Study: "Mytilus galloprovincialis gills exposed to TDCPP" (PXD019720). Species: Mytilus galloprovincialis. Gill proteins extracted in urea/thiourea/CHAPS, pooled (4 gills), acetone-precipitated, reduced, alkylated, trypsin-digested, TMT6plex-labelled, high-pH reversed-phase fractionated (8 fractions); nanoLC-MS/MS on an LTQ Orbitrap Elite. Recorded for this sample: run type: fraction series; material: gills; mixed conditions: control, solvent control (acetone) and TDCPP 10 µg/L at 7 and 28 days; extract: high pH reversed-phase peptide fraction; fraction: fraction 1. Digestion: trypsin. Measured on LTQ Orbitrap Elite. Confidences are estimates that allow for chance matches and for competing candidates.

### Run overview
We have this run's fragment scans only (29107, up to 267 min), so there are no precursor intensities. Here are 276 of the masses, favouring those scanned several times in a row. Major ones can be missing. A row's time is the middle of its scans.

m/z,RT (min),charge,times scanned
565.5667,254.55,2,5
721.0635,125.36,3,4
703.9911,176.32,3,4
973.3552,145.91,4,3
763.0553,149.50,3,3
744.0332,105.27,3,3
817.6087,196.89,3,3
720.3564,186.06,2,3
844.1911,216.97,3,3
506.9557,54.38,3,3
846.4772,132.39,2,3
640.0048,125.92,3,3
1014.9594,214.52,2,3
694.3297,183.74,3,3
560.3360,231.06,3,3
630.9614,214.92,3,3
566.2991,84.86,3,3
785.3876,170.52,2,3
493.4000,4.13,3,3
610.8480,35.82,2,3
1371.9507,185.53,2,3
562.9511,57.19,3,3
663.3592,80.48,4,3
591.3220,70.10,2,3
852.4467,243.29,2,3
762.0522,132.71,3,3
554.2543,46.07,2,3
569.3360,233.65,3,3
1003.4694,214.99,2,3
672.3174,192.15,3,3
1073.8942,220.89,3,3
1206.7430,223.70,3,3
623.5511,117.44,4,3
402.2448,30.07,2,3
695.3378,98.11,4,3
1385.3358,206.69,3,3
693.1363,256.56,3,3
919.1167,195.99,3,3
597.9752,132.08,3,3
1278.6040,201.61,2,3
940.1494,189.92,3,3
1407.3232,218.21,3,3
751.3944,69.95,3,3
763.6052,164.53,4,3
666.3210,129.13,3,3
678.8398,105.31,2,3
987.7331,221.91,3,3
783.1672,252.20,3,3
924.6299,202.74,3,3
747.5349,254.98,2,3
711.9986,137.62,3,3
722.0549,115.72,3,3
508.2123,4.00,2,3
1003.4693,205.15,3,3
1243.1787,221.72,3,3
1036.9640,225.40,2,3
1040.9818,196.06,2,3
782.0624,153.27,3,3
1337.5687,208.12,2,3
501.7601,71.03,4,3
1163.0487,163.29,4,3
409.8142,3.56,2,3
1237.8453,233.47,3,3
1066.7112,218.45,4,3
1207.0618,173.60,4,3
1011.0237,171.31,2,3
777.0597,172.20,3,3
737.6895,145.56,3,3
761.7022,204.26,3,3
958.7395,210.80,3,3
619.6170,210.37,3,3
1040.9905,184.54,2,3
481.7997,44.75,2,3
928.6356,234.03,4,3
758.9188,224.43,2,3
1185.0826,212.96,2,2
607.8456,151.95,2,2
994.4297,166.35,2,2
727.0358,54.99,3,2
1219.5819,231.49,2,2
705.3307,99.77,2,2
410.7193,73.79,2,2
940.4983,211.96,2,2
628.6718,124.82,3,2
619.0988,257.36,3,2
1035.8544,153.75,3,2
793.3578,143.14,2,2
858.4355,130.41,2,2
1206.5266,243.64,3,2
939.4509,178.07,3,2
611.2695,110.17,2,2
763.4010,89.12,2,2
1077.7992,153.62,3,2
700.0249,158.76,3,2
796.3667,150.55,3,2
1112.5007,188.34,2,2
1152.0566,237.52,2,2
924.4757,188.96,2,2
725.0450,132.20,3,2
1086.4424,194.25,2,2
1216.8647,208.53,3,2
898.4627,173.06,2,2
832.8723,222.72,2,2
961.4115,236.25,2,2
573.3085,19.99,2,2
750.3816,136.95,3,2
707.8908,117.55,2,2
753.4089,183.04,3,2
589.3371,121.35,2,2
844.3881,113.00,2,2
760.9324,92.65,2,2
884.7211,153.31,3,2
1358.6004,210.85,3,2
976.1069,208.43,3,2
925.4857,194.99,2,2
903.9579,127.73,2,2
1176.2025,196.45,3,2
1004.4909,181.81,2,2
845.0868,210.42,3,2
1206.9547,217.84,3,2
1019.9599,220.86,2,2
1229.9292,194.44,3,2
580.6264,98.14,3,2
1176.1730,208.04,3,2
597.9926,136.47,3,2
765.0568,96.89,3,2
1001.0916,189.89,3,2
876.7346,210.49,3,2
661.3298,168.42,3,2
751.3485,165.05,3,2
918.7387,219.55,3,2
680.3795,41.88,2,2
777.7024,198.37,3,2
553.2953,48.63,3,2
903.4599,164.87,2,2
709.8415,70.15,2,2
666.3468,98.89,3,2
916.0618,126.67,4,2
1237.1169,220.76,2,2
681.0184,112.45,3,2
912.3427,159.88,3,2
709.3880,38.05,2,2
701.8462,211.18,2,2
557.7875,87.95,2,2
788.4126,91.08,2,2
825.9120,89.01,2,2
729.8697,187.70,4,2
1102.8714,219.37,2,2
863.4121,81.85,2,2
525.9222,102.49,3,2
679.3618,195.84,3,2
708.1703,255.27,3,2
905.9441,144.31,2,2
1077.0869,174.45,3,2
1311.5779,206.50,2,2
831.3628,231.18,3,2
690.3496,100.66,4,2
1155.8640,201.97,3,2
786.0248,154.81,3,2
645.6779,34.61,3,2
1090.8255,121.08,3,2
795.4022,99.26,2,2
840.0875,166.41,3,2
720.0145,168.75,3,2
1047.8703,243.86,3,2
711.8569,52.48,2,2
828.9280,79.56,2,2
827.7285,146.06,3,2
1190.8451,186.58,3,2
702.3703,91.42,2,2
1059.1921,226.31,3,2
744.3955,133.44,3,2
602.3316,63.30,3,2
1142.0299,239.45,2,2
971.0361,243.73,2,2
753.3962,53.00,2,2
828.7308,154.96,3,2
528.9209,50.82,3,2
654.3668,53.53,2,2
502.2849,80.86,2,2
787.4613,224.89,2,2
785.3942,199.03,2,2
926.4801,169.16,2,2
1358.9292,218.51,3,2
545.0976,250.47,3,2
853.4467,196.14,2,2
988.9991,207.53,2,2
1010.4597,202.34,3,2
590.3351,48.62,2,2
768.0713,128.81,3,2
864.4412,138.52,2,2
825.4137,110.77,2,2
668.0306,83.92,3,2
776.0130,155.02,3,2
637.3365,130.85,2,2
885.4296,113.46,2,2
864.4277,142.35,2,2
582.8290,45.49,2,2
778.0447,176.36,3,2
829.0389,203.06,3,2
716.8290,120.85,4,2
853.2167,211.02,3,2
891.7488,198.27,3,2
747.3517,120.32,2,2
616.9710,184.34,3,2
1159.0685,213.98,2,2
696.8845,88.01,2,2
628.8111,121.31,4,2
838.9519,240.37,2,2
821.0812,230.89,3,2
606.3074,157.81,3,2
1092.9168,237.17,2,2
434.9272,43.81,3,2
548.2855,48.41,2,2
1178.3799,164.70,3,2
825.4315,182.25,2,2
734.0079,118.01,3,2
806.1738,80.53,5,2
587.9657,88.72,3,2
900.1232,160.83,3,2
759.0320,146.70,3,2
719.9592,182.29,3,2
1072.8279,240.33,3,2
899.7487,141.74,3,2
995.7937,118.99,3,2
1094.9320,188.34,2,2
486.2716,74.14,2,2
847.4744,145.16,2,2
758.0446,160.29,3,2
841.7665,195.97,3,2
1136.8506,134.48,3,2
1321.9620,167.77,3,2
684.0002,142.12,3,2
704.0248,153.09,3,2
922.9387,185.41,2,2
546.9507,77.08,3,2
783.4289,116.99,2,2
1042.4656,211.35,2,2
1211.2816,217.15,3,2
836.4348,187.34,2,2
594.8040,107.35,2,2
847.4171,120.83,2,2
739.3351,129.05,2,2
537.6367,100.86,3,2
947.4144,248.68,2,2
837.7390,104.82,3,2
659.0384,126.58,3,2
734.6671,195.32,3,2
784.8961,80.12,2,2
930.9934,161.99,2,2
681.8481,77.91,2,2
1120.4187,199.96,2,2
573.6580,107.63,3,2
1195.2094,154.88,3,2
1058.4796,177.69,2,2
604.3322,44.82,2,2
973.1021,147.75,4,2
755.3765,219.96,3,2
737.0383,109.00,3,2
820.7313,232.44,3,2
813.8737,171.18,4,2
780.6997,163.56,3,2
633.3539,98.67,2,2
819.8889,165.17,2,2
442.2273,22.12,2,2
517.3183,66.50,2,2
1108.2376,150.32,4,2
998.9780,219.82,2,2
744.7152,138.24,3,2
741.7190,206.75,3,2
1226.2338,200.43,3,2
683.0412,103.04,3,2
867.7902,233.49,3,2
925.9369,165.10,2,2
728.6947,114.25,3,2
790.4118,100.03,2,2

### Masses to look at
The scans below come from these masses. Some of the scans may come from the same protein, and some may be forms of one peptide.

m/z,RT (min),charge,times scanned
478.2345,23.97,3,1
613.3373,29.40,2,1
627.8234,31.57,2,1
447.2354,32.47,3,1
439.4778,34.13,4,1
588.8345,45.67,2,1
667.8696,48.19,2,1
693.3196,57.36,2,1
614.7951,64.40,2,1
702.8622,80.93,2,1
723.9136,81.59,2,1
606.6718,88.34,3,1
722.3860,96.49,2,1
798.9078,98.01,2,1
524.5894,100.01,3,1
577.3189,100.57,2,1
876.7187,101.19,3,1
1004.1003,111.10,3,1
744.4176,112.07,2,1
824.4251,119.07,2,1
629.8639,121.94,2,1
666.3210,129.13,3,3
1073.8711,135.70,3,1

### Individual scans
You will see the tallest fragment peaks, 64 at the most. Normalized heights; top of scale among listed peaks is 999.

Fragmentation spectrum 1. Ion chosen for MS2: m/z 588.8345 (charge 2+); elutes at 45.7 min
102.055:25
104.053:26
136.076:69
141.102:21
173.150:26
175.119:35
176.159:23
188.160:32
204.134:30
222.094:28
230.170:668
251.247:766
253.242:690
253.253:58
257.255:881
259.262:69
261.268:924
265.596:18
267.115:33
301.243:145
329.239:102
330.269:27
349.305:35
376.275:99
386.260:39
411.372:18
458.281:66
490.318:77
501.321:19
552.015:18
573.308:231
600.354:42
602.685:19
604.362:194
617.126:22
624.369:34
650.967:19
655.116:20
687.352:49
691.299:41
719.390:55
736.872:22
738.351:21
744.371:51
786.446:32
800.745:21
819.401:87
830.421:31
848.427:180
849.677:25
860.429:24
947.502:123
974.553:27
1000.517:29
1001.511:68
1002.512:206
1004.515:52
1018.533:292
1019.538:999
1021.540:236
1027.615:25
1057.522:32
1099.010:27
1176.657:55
Best match: [+229.1629]-VEDNGGK[+229.1629] (prob. 0.99)
Peaks accounted for:
E immonium 102.055
intact tag 230.170
a1 301.243
b1 329.239
y1 376.275
b2 458.281
y3 490.318
b3 573.308
y4 604.362
b4 687.352
y5 719.390
b5 744.371
y6-H2O 830.421
y6 848.427
precursor 1176.657

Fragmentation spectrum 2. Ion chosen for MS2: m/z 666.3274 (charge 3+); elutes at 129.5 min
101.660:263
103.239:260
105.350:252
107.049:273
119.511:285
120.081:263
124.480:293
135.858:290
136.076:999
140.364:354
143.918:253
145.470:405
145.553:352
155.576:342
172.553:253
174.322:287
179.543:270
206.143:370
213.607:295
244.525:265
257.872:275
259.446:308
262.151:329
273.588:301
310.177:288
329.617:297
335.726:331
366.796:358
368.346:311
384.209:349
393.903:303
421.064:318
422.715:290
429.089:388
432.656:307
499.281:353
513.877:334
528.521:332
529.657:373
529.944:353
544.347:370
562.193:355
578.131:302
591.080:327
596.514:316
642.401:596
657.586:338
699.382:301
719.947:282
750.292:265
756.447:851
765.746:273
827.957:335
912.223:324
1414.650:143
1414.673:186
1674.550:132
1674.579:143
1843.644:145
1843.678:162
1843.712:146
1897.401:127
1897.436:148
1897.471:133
Best match: [+229.1629]-ILGENYSLQDEEDSR (prob. 0.90)
Peaks accounted for:
Y immonium 136.076
y2 262.151
b4 642.401
y6 750.292
b5 756.447

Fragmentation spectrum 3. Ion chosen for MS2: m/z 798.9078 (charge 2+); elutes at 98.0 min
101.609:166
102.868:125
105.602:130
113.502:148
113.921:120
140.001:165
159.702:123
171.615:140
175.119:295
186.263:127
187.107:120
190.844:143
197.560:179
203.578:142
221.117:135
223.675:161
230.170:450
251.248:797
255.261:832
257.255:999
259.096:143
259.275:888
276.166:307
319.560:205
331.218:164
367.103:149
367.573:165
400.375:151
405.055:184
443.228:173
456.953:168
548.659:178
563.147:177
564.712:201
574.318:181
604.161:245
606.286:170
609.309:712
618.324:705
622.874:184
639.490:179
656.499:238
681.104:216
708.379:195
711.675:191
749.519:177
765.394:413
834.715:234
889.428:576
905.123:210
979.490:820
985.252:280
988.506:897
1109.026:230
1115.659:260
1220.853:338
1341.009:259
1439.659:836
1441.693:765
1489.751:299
Best match: [+229.1629]-TYDVGVDVNETR (prob. 0.99)
Peaks accounted for:
y1 175.119
intact tag 230.170
y2 276.166
b1 331.218
b3 609.309
y5 618.324
b4 708.379
b5 765.394
y8 889.428
b7 979.490
y9 988.506

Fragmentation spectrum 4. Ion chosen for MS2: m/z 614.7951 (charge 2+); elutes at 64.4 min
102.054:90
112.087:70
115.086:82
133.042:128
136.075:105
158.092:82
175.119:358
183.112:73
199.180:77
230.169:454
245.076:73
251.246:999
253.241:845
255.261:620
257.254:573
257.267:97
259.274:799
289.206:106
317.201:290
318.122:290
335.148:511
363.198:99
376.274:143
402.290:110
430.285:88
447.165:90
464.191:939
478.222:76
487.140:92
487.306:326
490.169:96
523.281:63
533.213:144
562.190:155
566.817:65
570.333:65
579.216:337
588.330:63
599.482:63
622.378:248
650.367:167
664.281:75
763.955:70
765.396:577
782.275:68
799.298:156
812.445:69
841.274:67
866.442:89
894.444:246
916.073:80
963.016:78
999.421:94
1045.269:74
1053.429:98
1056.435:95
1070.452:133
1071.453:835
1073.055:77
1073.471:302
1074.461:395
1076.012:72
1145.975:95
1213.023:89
Best match: [+229.1629]-SIGYN[+0.9840]EC[+57.0215]R (prob. 0.99)
Peaks accounted for:
E immonium 102.054
R-NH3 immonium 112.087
C(cam) immonium 133.042
Y immonium 136.075
y1-NH3 158.092
y1 175.119
intact tag 230.169
a1 289.206
b1 317.201
y2-NH3 318.122
y2 335.148
a2 402.290
b2 430.285
y3-NH3 447.165
y3 464.191
b3 487.306
y4-NH3 562.190
y4 579.216
a4 622.378
b4 650.367
b5 765.396
y6-NH3 782.275
y6 799.298
a6 866.442
b6 894.444

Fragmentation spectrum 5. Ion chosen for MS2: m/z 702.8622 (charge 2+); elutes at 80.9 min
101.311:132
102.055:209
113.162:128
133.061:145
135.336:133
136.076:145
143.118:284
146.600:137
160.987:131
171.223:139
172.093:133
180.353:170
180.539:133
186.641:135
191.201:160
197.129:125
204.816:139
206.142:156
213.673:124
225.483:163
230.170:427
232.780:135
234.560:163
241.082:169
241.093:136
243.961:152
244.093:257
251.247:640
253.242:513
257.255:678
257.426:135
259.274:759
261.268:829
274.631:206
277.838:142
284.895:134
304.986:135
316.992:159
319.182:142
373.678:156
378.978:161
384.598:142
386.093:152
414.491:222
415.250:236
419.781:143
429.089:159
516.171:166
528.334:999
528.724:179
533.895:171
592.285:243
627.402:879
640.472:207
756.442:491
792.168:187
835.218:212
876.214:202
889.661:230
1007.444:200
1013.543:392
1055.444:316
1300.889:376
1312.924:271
Best match: [+229.1629]-GQLVEQESATN (prob. 0.99)
Peaks accounted for:
E immonium 102.055
y1 133.061
intact tag 230.170
b2 415.250
b3 528.334
b4 627.402
b5 756.442
b7 1013.543

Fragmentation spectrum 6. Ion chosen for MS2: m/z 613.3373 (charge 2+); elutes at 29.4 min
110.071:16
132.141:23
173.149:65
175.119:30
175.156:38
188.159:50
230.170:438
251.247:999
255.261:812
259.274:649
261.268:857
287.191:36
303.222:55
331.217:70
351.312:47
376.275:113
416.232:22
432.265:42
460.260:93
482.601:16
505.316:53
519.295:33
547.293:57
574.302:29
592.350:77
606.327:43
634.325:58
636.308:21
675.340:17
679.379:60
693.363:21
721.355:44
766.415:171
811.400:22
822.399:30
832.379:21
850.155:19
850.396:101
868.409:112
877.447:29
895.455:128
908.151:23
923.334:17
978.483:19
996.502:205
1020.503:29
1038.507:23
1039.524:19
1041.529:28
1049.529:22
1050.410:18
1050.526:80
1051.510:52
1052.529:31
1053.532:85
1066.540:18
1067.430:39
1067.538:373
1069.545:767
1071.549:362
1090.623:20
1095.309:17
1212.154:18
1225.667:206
Best match: [+229.1629]-TESSSEK[+229.1629] (prob. 0.90)
Peaks accounted for:
intact tag 230.170
a1 303.222
b1 331.217
y1 376.275
a2 432.265
b2 460.260
y2 505.316
a3 519.295
b3 547.293
y3 592.350
a4 606.327
b4 634.325
y4 679.379
a5 693.363
b5 721.355
y5 766.415
a6 822.399
b6-H2O 832.379
b6 850.396
y6-H2O 877.447
y6 895.455
precursor 1225.667

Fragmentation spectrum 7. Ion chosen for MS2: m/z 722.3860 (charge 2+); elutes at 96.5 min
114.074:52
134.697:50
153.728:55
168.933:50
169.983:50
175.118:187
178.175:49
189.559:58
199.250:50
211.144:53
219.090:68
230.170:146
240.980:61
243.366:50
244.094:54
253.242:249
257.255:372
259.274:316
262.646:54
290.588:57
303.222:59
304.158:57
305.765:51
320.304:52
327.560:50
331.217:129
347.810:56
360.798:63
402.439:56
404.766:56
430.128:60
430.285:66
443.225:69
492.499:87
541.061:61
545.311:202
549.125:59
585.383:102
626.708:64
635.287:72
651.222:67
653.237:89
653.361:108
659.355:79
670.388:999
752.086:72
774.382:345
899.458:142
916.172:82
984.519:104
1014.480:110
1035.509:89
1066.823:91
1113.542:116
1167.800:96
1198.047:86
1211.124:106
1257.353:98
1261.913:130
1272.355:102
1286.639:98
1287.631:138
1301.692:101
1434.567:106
Best match: [+229.1629]-TVN[+0.9840]NDPIIGDR (prob. 0.99)
Peaks accounted for:
y1 175.118
intact tag 230.170
a1 303.222
b1 331.217
b2 430.285
y4-NH3 443.225
b3 545.311
y6-NH3 653.361
b4 659.355
y6 670.388
b5 774.382
y8 899.458
b7 984.519
y9 1014.480
y10 1113.542

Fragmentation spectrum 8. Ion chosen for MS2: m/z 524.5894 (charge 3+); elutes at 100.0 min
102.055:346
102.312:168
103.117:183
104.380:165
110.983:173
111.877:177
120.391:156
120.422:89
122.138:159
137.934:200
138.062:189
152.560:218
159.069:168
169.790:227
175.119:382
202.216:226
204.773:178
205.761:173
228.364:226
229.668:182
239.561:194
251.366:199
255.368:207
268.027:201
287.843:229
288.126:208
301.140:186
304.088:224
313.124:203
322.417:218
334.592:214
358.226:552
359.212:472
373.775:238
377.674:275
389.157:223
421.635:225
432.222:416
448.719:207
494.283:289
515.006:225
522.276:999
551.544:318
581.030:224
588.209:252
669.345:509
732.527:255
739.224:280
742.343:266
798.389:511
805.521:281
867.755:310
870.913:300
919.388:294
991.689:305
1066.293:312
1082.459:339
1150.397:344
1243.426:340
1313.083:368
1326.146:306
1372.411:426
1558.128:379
Best match: [+229.1629]-EYFENVEQER (prob. 0.98)
Peaks accounted for:
E immonium 102.055
y1 175.119
b1 359.212
y3 432.222
a2 494.283
b2 522.276
b3 669.345
b4 798.389

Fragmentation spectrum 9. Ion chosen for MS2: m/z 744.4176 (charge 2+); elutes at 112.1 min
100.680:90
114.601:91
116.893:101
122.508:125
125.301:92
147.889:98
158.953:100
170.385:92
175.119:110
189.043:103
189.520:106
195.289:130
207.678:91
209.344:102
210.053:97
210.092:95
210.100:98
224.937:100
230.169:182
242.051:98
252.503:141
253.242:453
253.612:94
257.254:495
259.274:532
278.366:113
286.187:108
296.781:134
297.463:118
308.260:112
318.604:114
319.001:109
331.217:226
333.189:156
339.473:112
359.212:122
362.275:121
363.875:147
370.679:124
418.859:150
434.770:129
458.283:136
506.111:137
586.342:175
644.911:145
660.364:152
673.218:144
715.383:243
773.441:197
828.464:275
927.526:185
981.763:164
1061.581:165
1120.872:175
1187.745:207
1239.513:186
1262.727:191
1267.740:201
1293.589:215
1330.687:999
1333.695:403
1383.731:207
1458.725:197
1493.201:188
Best match: [+229.1629]-EVQELVVESAR (prob. 0.99)
Peaks accounted for:
y1 175.119
intact tag 230.169
a1 331.217
y3 333.189
b1 359.212
b2 458.283
b3 586.342
y6 660.364
b4 715.383
y7 773.441
b5 828.464
b6 927.526

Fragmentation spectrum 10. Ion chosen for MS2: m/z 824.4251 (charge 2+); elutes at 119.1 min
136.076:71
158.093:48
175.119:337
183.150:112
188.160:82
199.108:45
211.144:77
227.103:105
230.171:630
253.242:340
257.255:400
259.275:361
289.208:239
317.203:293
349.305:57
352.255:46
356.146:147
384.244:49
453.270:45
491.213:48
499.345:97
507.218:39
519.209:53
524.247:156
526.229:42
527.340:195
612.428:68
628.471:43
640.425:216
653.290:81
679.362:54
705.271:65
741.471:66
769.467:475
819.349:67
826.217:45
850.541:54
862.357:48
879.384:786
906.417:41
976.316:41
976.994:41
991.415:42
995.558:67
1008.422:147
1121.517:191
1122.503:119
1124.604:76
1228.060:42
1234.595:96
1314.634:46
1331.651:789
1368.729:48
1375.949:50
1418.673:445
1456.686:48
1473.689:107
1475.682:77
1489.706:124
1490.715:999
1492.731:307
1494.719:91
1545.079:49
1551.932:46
Best match: [+229.1629]-SPILEPEEYADR (prob. 0.99)
Peaks accounted for:
Y immonium 136.076
y1-NH3 158.093
y1 175.119
int PI-CO 183.150
int EP-CO 199.108
int PI 211.144
int EP 227.103
intact tag 230.171
a1 289.208
b1 317.203
int EPE 356.146
int PILE 453.270
a3 499.345
y4-NH3 507.218
int PEEY 519.209
y4 524.247
b3 527.340
a4 612.428
b4 640.425
y5 653.290
int PILEPE 679.362
int PEEYAD 705.271
a5 741.471
b5 769.467
y7-NH3 862.357
y7 879.384
b7 995.558
y8 1008.422
y9 1121.517
b8 1124.604
y10 1234.595
y11-NH3 1314.634
y11 1331.651

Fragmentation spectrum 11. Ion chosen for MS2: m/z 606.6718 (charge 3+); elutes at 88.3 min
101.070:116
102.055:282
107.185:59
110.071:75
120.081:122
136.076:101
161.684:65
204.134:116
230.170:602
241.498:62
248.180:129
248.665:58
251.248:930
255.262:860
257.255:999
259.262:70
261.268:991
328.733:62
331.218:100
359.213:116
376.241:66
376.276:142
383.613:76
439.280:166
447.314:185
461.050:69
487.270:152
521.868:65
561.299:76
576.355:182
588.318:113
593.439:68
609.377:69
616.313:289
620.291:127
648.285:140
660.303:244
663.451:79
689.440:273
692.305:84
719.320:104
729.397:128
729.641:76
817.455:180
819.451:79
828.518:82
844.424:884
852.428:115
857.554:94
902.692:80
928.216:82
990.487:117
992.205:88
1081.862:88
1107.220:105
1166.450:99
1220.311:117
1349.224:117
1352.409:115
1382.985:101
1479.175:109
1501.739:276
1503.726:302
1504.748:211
Best match: [+229.1629]-EQELDERIEAK[+229.1629] (prob. 0.99)
Peaks accounted for:
Q immonium 101.070
E immonium 102.055
intact tag 230.170
a1 331.218
b1 359.213
y1 376.276
y2 447.314
b2 487.270
y3 576.355
a3 588.318
b3 616.313
y4 689.440
b4 729.397
y5-NH3 828.518
b5 844.424

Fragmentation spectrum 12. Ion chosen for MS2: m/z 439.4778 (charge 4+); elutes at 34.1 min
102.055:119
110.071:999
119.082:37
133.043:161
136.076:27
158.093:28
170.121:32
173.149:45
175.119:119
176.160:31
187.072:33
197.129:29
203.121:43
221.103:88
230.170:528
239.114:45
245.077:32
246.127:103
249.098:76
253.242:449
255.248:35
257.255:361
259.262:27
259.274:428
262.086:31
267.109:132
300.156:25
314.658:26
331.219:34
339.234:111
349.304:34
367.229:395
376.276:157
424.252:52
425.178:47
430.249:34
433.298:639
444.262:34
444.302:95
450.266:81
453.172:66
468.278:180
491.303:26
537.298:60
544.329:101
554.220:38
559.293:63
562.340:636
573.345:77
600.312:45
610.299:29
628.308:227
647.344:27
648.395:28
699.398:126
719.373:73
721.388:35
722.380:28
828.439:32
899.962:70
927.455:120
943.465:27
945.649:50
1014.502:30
Best match: [+229.1629]-HTC[+57.0215]IADEHEGK[+229.1629] (prob. 0.99)
Peaks accounted for:
E immonium 102.055
H immonium 110.071
C(cam) immonium 133.043
int AD 187.072
intact tag 230.170
int EH-CO 239.114
int DE 245.077
int EH-H2O 249.098
int TC[+57.0215] 262.086
int EH 267.109
int IAD 300.156
b3++ 314.658
a1 339.234
b1 367.229
y1 376.276
y2 433.298
b2-H2O 450.266
int ADEH 453.172
b2 468.278
y3-H2O 544.329
y3 562.340
a3 600.312
b3-H2O 610.299
b3 628.308
y4 699.398
y5 828.439
b6 927.455
y6 943.465
y7 1014.502

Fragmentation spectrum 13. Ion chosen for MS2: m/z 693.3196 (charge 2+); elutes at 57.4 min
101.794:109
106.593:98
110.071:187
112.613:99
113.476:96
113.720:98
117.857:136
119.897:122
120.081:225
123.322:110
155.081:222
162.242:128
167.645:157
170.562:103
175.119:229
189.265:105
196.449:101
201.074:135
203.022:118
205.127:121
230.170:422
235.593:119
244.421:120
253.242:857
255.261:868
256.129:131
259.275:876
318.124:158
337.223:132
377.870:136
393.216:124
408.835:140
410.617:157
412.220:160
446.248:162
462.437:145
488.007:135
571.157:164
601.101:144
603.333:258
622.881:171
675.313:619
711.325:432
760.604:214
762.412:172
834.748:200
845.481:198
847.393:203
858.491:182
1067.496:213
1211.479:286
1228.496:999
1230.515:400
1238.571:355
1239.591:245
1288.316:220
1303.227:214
Best match: [+229.1629]-SENDTAFGC[+57.0215]R (prob. 0.90)
Peaks accounted for:
F immonium 120.081
y1 175.119
intact tag 230.170
y2-NH3 318.124
b2 446.248
b4 675.313
y6 711.325
b6 847.393

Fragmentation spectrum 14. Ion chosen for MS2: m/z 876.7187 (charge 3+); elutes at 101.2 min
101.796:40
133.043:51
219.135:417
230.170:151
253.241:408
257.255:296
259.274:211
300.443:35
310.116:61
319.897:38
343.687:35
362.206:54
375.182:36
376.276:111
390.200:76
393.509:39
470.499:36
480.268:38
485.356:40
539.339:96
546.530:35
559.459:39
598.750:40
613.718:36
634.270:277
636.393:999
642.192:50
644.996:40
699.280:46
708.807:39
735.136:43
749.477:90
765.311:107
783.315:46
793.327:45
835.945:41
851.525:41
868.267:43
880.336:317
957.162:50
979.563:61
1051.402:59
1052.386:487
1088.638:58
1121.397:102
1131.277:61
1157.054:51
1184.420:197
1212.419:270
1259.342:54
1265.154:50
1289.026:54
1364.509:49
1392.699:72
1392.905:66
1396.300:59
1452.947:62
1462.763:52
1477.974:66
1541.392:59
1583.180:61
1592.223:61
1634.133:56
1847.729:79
Best match: [+229.1629]-C[+57.0215]EDMN[+0.9840]GDC[+57.0215]HGDQETLPYK[+229.1629] (prob. 0.99)
Peaks accounted for:
C(cam) immonium 133.043
intact tag 230.170
int HGD 310.116
a1 362.206
y1 376.276
b1 390.200
y2 539.339
b3 634.270
y3 636.393
y4 749.477
b4 765.311
b5 880.336
y6 979.563
b7 1052.386
a8 1184.420
b8 1212.419

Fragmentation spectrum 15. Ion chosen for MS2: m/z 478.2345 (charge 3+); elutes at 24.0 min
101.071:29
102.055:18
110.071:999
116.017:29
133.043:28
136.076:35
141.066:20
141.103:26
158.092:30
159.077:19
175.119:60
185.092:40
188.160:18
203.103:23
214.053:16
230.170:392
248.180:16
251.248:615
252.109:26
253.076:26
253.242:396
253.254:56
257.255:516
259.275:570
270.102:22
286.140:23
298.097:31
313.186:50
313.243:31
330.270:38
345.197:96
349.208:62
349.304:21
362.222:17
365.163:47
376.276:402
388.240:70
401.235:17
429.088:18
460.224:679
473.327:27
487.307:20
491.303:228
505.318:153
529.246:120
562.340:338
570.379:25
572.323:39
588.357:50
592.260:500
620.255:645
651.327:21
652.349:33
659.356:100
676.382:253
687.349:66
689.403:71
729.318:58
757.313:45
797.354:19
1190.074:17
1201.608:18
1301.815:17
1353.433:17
Best match: [+229.1629]-DDC[+57.0215]HNADK[+229.1629] (prob. 0.99)
Peaks accounted for:
H immonium 110.071
C(cam) immonium 133.043
intact tag 230.170
int HN 252.109
int C[+57.0215]H-CO 270.102
int C[+57.0215]H 298.097
b1 345.197
y1 376.276
b2 460.224
y2 491.303
y3 562.340
a3 592.260
b3 620.255
y4-NH3 659.356
y4 676.382
a4 729.318
b4 757.313

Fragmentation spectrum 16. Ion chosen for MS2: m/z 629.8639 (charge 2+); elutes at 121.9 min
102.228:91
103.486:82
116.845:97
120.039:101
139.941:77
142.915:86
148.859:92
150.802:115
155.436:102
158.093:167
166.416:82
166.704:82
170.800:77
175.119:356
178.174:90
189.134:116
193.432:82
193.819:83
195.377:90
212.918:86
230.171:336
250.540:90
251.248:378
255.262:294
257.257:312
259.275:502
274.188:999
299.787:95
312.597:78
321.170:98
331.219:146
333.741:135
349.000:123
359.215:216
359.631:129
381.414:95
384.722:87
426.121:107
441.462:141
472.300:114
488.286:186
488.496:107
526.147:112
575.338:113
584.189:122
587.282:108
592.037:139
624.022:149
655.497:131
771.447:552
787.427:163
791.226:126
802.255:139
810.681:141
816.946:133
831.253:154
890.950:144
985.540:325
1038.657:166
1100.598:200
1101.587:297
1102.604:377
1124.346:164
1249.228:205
Best match: [+229.1629]-EILADVDVR (prob. 0.55); or another sequence or form (prob. 0.45)
Peaks accounted for:
y1-NH3 158.093
y1 175.119
intact tag 230.171
y2 274.188
a1 331.219
b1 359.215
b2 472.300
y4 488.286
b5 771.447
y7 787.427
b7 985.540

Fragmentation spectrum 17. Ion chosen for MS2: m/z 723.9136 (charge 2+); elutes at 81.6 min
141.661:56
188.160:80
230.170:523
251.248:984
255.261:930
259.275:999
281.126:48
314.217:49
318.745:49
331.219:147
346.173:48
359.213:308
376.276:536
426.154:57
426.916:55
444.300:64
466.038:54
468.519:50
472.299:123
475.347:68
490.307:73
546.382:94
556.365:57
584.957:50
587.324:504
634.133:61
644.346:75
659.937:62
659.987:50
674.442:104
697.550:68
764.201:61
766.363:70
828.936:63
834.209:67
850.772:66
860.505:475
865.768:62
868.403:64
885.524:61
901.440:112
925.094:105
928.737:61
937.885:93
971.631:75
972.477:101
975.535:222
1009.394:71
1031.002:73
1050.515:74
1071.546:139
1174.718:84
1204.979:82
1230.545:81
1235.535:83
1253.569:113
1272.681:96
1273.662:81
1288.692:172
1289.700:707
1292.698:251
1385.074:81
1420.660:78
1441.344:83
Best match: [+229.1629]-EIN[+0.9840]GEQAVK[+229.1629] (prob. 0.99)
Peaks accounted for:
intact tag 230.170
a1 331.219
b1 359.213
y1 376.276
a2 444.300
b2 472.299
y2 475.347
y3 546.382
b3 587.324
b4 644.346
y4 674.442
y6 860.505
b6 901.440
b7 972.477
y7 975.535
b8 1071.546

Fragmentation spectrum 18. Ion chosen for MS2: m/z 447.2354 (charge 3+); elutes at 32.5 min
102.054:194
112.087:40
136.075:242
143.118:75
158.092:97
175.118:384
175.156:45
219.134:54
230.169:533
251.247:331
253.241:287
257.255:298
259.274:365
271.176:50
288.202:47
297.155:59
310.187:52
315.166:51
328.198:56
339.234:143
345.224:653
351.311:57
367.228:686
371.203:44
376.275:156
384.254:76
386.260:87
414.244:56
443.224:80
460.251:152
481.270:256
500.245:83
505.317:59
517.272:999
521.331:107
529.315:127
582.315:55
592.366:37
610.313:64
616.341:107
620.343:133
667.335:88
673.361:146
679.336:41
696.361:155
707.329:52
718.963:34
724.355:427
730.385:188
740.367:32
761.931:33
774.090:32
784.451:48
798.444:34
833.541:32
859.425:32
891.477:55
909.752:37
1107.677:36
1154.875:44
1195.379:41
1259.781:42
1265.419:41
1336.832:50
Best match: [+229.1629]-HNEGGVGN[+0.9840]GLR (prob. 0.99)
Peaks accounted for:
E immonium 102.054
R-NH3 immonium 112.087
y1-NH3 158.092
y1 175.118
intact tag 230.169
y2-NH3 271.176
y2 288.202
y3-NH3 328.198
a1 339.234
y3 345.224
b1 367.228
y4-NH3 443.224
y4 460.251
b2 481.270
y5-NH3 500.245
y5 517.272
a3 582.315
b3 610.313
y6 616.341
b4 667.335
y7 673.361
a5 696.361
b5-NH3 707.329
b5 724.355
y8 730.385
y9 859.425

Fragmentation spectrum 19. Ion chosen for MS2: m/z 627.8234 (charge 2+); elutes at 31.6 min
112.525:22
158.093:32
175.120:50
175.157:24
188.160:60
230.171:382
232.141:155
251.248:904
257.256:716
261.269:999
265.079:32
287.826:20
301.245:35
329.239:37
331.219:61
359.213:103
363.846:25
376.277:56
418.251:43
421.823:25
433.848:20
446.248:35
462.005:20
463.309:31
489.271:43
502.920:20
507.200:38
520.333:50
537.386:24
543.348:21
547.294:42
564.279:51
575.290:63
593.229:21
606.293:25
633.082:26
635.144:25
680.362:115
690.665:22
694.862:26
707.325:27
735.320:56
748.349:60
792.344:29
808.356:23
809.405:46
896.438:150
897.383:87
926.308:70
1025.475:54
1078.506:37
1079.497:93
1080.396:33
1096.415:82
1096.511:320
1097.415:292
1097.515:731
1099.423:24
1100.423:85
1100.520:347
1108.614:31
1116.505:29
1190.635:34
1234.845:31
Best match: [+229.1629]-ESEC[+57.0215]GSK[+229.1629] (prob. 0.90)
Peaks accounted for:
intact tag 230.171
a1 331.219
b1 359.213
y1 376.277
a2 418.251
b2 446.248
y2 463.309
y3 520.333
a3 547.294
b3 575.290
y4 680.362
a4 707.325
b4 735.320
b5 792.344
y5 809.405
y6 896.438

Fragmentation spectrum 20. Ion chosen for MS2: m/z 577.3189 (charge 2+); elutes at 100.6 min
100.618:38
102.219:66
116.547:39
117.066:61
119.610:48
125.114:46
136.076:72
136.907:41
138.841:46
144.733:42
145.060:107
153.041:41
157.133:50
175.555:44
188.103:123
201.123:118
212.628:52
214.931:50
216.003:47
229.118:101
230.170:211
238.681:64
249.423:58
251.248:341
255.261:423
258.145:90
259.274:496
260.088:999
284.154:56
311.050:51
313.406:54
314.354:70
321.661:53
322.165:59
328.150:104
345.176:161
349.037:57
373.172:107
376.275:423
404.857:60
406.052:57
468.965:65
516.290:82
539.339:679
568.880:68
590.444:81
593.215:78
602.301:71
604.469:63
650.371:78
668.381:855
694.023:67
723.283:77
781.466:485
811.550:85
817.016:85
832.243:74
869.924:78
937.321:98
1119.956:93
Best match: SGDLLEYK[+229.1629] (prob. 0.99)
Peaks accounted for:
a2 117.066
Y immonium 136.076
b2 145.060
int DL-CO 201.123
int DL 229.118
intact tag 230.170
b3 260.088
a4 345.176
b4 373.172
y1 376.275
y2 539.339
y3-H2O 650.371
y3 668.381
y4 781.466

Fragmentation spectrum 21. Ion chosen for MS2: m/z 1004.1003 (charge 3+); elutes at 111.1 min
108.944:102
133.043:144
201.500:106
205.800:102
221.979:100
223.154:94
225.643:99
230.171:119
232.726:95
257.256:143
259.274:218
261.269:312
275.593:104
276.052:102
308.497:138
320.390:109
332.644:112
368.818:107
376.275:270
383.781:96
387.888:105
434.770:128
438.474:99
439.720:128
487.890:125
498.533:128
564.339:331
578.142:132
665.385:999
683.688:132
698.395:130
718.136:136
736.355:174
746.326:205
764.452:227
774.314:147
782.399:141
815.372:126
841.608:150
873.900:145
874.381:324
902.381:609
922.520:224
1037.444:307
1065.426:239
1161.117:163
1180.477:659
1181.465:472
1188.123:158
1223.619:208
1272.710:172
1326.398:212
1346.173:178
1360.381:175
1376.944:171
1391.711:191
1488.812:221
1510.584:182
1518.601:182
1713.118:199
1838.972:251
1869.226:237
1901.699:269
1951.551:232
Best match: DRENC[+57.0215]VQYDC[+57.0215]QSMTDADGTVTGMK[+229.1629] (prob. 0.90)
Peaks accounted for:
C(cam) immonium 133.043
intact tag 230.171
y1 376.275
y3 564.339
y4 665.385
a6 746.326
y5 764.452
b6 774.314
a7 874.381
b7 902.381
y7 922.520
a8 1037.444
b8 1065.426
b9 1180.477
y10 1223.619

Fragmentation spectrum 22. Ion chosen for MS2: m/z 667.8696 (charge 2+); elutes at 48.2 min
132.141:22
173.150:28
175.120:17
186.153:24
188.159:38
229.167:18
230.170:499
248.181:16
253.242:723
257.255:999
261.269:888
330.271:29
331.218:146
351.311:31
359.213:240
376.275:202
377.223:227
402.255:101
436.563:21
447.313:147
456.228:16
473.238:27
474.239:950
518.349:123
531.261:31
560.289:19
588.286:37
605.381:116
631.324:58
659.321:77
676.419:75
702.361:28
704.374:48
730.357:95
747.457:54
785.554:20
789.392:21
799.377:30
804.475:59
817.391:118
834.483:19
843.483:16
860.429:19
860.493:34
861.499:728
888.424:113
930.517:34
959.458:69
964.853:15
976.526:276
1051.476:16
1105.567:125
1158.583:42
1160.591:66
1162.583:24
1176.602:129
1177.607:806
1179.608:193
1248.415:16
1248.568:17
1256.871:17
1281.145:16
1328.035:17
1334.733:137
Best match: [+229.1629]-EN[+0.9840]GGAASAAK[+229.1629] (prob. 0.99)
Peaks accounted for:
intact tag 230.170
a1 331.218
b1 359.213
y1 376.275
y2 447.313
b2-H2O 456.228
b2 474.239
y3 518.349
b3 531.261
a4 560.289
b4 588.286
y4 605.381
a5 631.324
b5 659.321
y5 676.419
a6 702.361
b6 730.357
y6 747.457
a7 789.392
b7-H2O 799.377
y7 804.475
b7 817.391
y8-H2O 843.483
a8 860.429
y8 861.499
b8 888.424
b9 959.458
y9 976.526
precursor 1334.733

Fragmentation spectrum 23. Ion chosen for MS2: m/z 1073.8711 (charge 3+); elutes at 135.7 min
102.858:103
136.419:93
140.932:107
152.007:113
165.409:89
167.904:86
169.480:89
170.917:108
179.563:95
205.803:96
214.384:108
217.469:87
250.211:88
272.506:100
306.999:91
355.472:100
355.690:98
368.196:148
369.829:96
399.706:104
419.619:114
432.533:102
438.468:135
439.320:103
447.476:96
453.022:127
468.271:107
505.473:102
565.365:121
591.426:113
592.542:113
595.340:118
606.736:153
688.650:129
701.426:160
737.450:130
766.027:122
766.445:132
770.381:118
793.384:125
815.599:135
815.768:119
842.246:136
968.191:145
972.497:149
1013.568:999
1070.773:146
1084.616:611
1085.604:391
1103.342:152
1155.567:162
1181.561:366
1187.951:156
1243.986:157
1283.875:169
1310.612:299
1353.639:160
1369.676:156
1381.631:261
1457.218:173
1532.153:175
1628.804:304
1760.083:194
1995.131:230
Best match: [+229.1629]-DHLGIDGEDEAPISEDNVAPSQATIIQR (prob. 0.90)
Peaks accounted for:
b3 595.340
y6 701.426
y9 1013.568
y10 1084.616
b9 1181.561
b10 1310.612
a11 1353.639
y26++ 1369.676
b11 1381.631
y15 1628.804

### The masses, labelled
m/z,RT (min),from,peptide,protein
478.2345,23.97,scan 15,[+229.1629]-DDC[+57.0215]HNADK[+229.1629],Uncharacterized protein (A0A8B6EA84)
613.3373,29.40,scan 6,[+229.1629]-TESSSEK[+229.1629],TIR domain-containing protein (A0A8B6FZ68)
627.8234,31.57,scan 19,[+229.1629]-ESEC[+57.0215]GSK[+229.1629],TIR domain-containing protein (A0A8B6FZ68)
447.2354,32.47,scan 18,[+229.1629]-HNEGGVGN[+0.9840]GLR,Protein phosphatase 1B (A0A8B6FGQ8)
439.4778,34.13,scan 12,[+229.1629]-HTC[+57.0215]IADEHEGK[+229.1629],Uncharacterized protein (A0A8B6EA84)
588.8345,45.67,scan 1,[+229.1629]-VEDNGGK[+229.1629],"Alpha-1,4 glucan phosphorylase (A0A8B6CW94)"
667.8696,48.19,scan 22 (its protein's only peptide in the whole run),[+229.1629]-EN[+0.9840]GGAASAAK[+229.1629],High mobility group protein B1 (A0A8B6BX65) (rests on one peptide)
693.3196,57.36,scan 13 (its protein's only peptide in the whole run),[+229.1629]-SENDTAFGC[+57.0215]R,Collagen type IV alpha-3-binding protein (A0A8B6HS35) (rests on one peptide)
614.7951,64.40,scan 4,[+229.1629]-SIGYN[+0.9840]EC[+57.0215]R,Uncharacterized protein (A0A8B6EA84)
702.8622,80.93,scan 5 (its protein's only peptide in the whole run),[+229.1629]-GQLVEQESATN,Oligopeptidase A (A0A8B6HDJ6) (rests on one peptide)
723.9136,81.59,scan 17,[+229.1629]-EIN[+0.9840]GEQAVK[+229.1629],Wolfamin (A0A8B6EXV9)
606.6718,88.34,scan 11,[+229.1629]-EQELDERIEAK[+229.1629],Protein phosphatase 1B (A0A8B6FGQ8)
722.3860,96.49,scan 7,[+229.1629]-TVN[+0.9840]NDPIIGDR,"Alpha-1,4 glucan phosphorylase (A0A8B6CW94)"
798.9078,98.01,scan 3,[+229.1629]-TYDVGVDVNETR,Wolfamin (A0A8B6EXV9)
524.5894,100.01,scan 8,[+229.1629]-EYFENVEQER,"Dynein heavy chain, axonemal (A0A8B6GIW3)"
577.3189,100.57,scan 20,SGDLLEYK[+229.1629],Talin (A0A8B6F0P5)
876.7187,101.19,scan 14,[+229.1629]-C[+57.0215]EDMN[+0.9840]GDC[+57.0215]HGDQETLPYK[+229.1629],Uncharacterized protein (A0A8B6EA84)
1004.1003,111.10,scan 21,DRENC[+57.0215]VQYDC[+57.0215]QSMTDADGTVTGMK[+229.1629],Uncharacterized protein (A0A8B6EA84)
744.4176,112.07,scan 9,[+229.1629]-EVQELVVESAR,Talin (A0A8B6F0P5)
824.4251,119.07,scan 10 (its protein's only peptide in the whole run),[+229.1629]-SPILEPEEYADR,Methyltransferase domain-containing protein (A0A8B6DHM6) (rests on one peptide)
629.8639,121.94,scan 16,[+229.1629]-EILADVDVR (uncertain),"Protein phosphatase 1B (A0A8B6FGQ8), if the peptide is right"
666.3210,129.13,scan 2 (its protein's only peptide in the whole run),[+229.1629]-ILGENYSLQDEEDSR,116 kDa U5 small nuclear ribonucleoprotein component (A0A8B6CI49) (rests on one peptide)
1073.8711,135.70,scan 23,[+229.1629]-DHLGIDGEDEAPISEDNVAPSQATIIQR,Talin (A0A8B6F0P5)

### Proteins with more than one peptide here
- Scans 1 and 7: 2 peptides of Alpha-1,4 glucan phosphorylase (MGAL_10B047227, A0A8B6CW94). These scans cover residues 208-214 and 631-641 of its 855 residues.
- Scans 3 and 17: 2 peptides of Wolfamin (MGAL_10B060138, A0A8B6EXV9). These scans cover residues 46-54 and 290-301 of its 796 residues.
- Scans 4, 12, 14, 15 and 21: 5 peptides of Uncharacterized protein (MGAL_10B061575, A0A8B6EA84). These scans cover residues 20-27, 142-165, 202-212, 269-286 and 304-311 of its 314 residues.
- Scans 6 and 19: 2 peptides of TIR domain-containing protein (MGAL_10B090429, A0A8B6FZ68). These scans cover residues 73-79 and 238-244 of its 726 residues.
- Scans 9, 20 and 23: 3 peptides of Talin (MGAL_10B081162, A0A8B6F0P5). These scans cover residues 79-86, 413-440 and 1159-1169 of its 1510 residues.
- Scans 11 and 18: 2 peptides of Protein phosphatase 1B (MGAL_10B087211, A0A8B6FGQ8). These scans cover residues 13-23 and 312-322 of its 397 residues. Scan 16 may belong here too.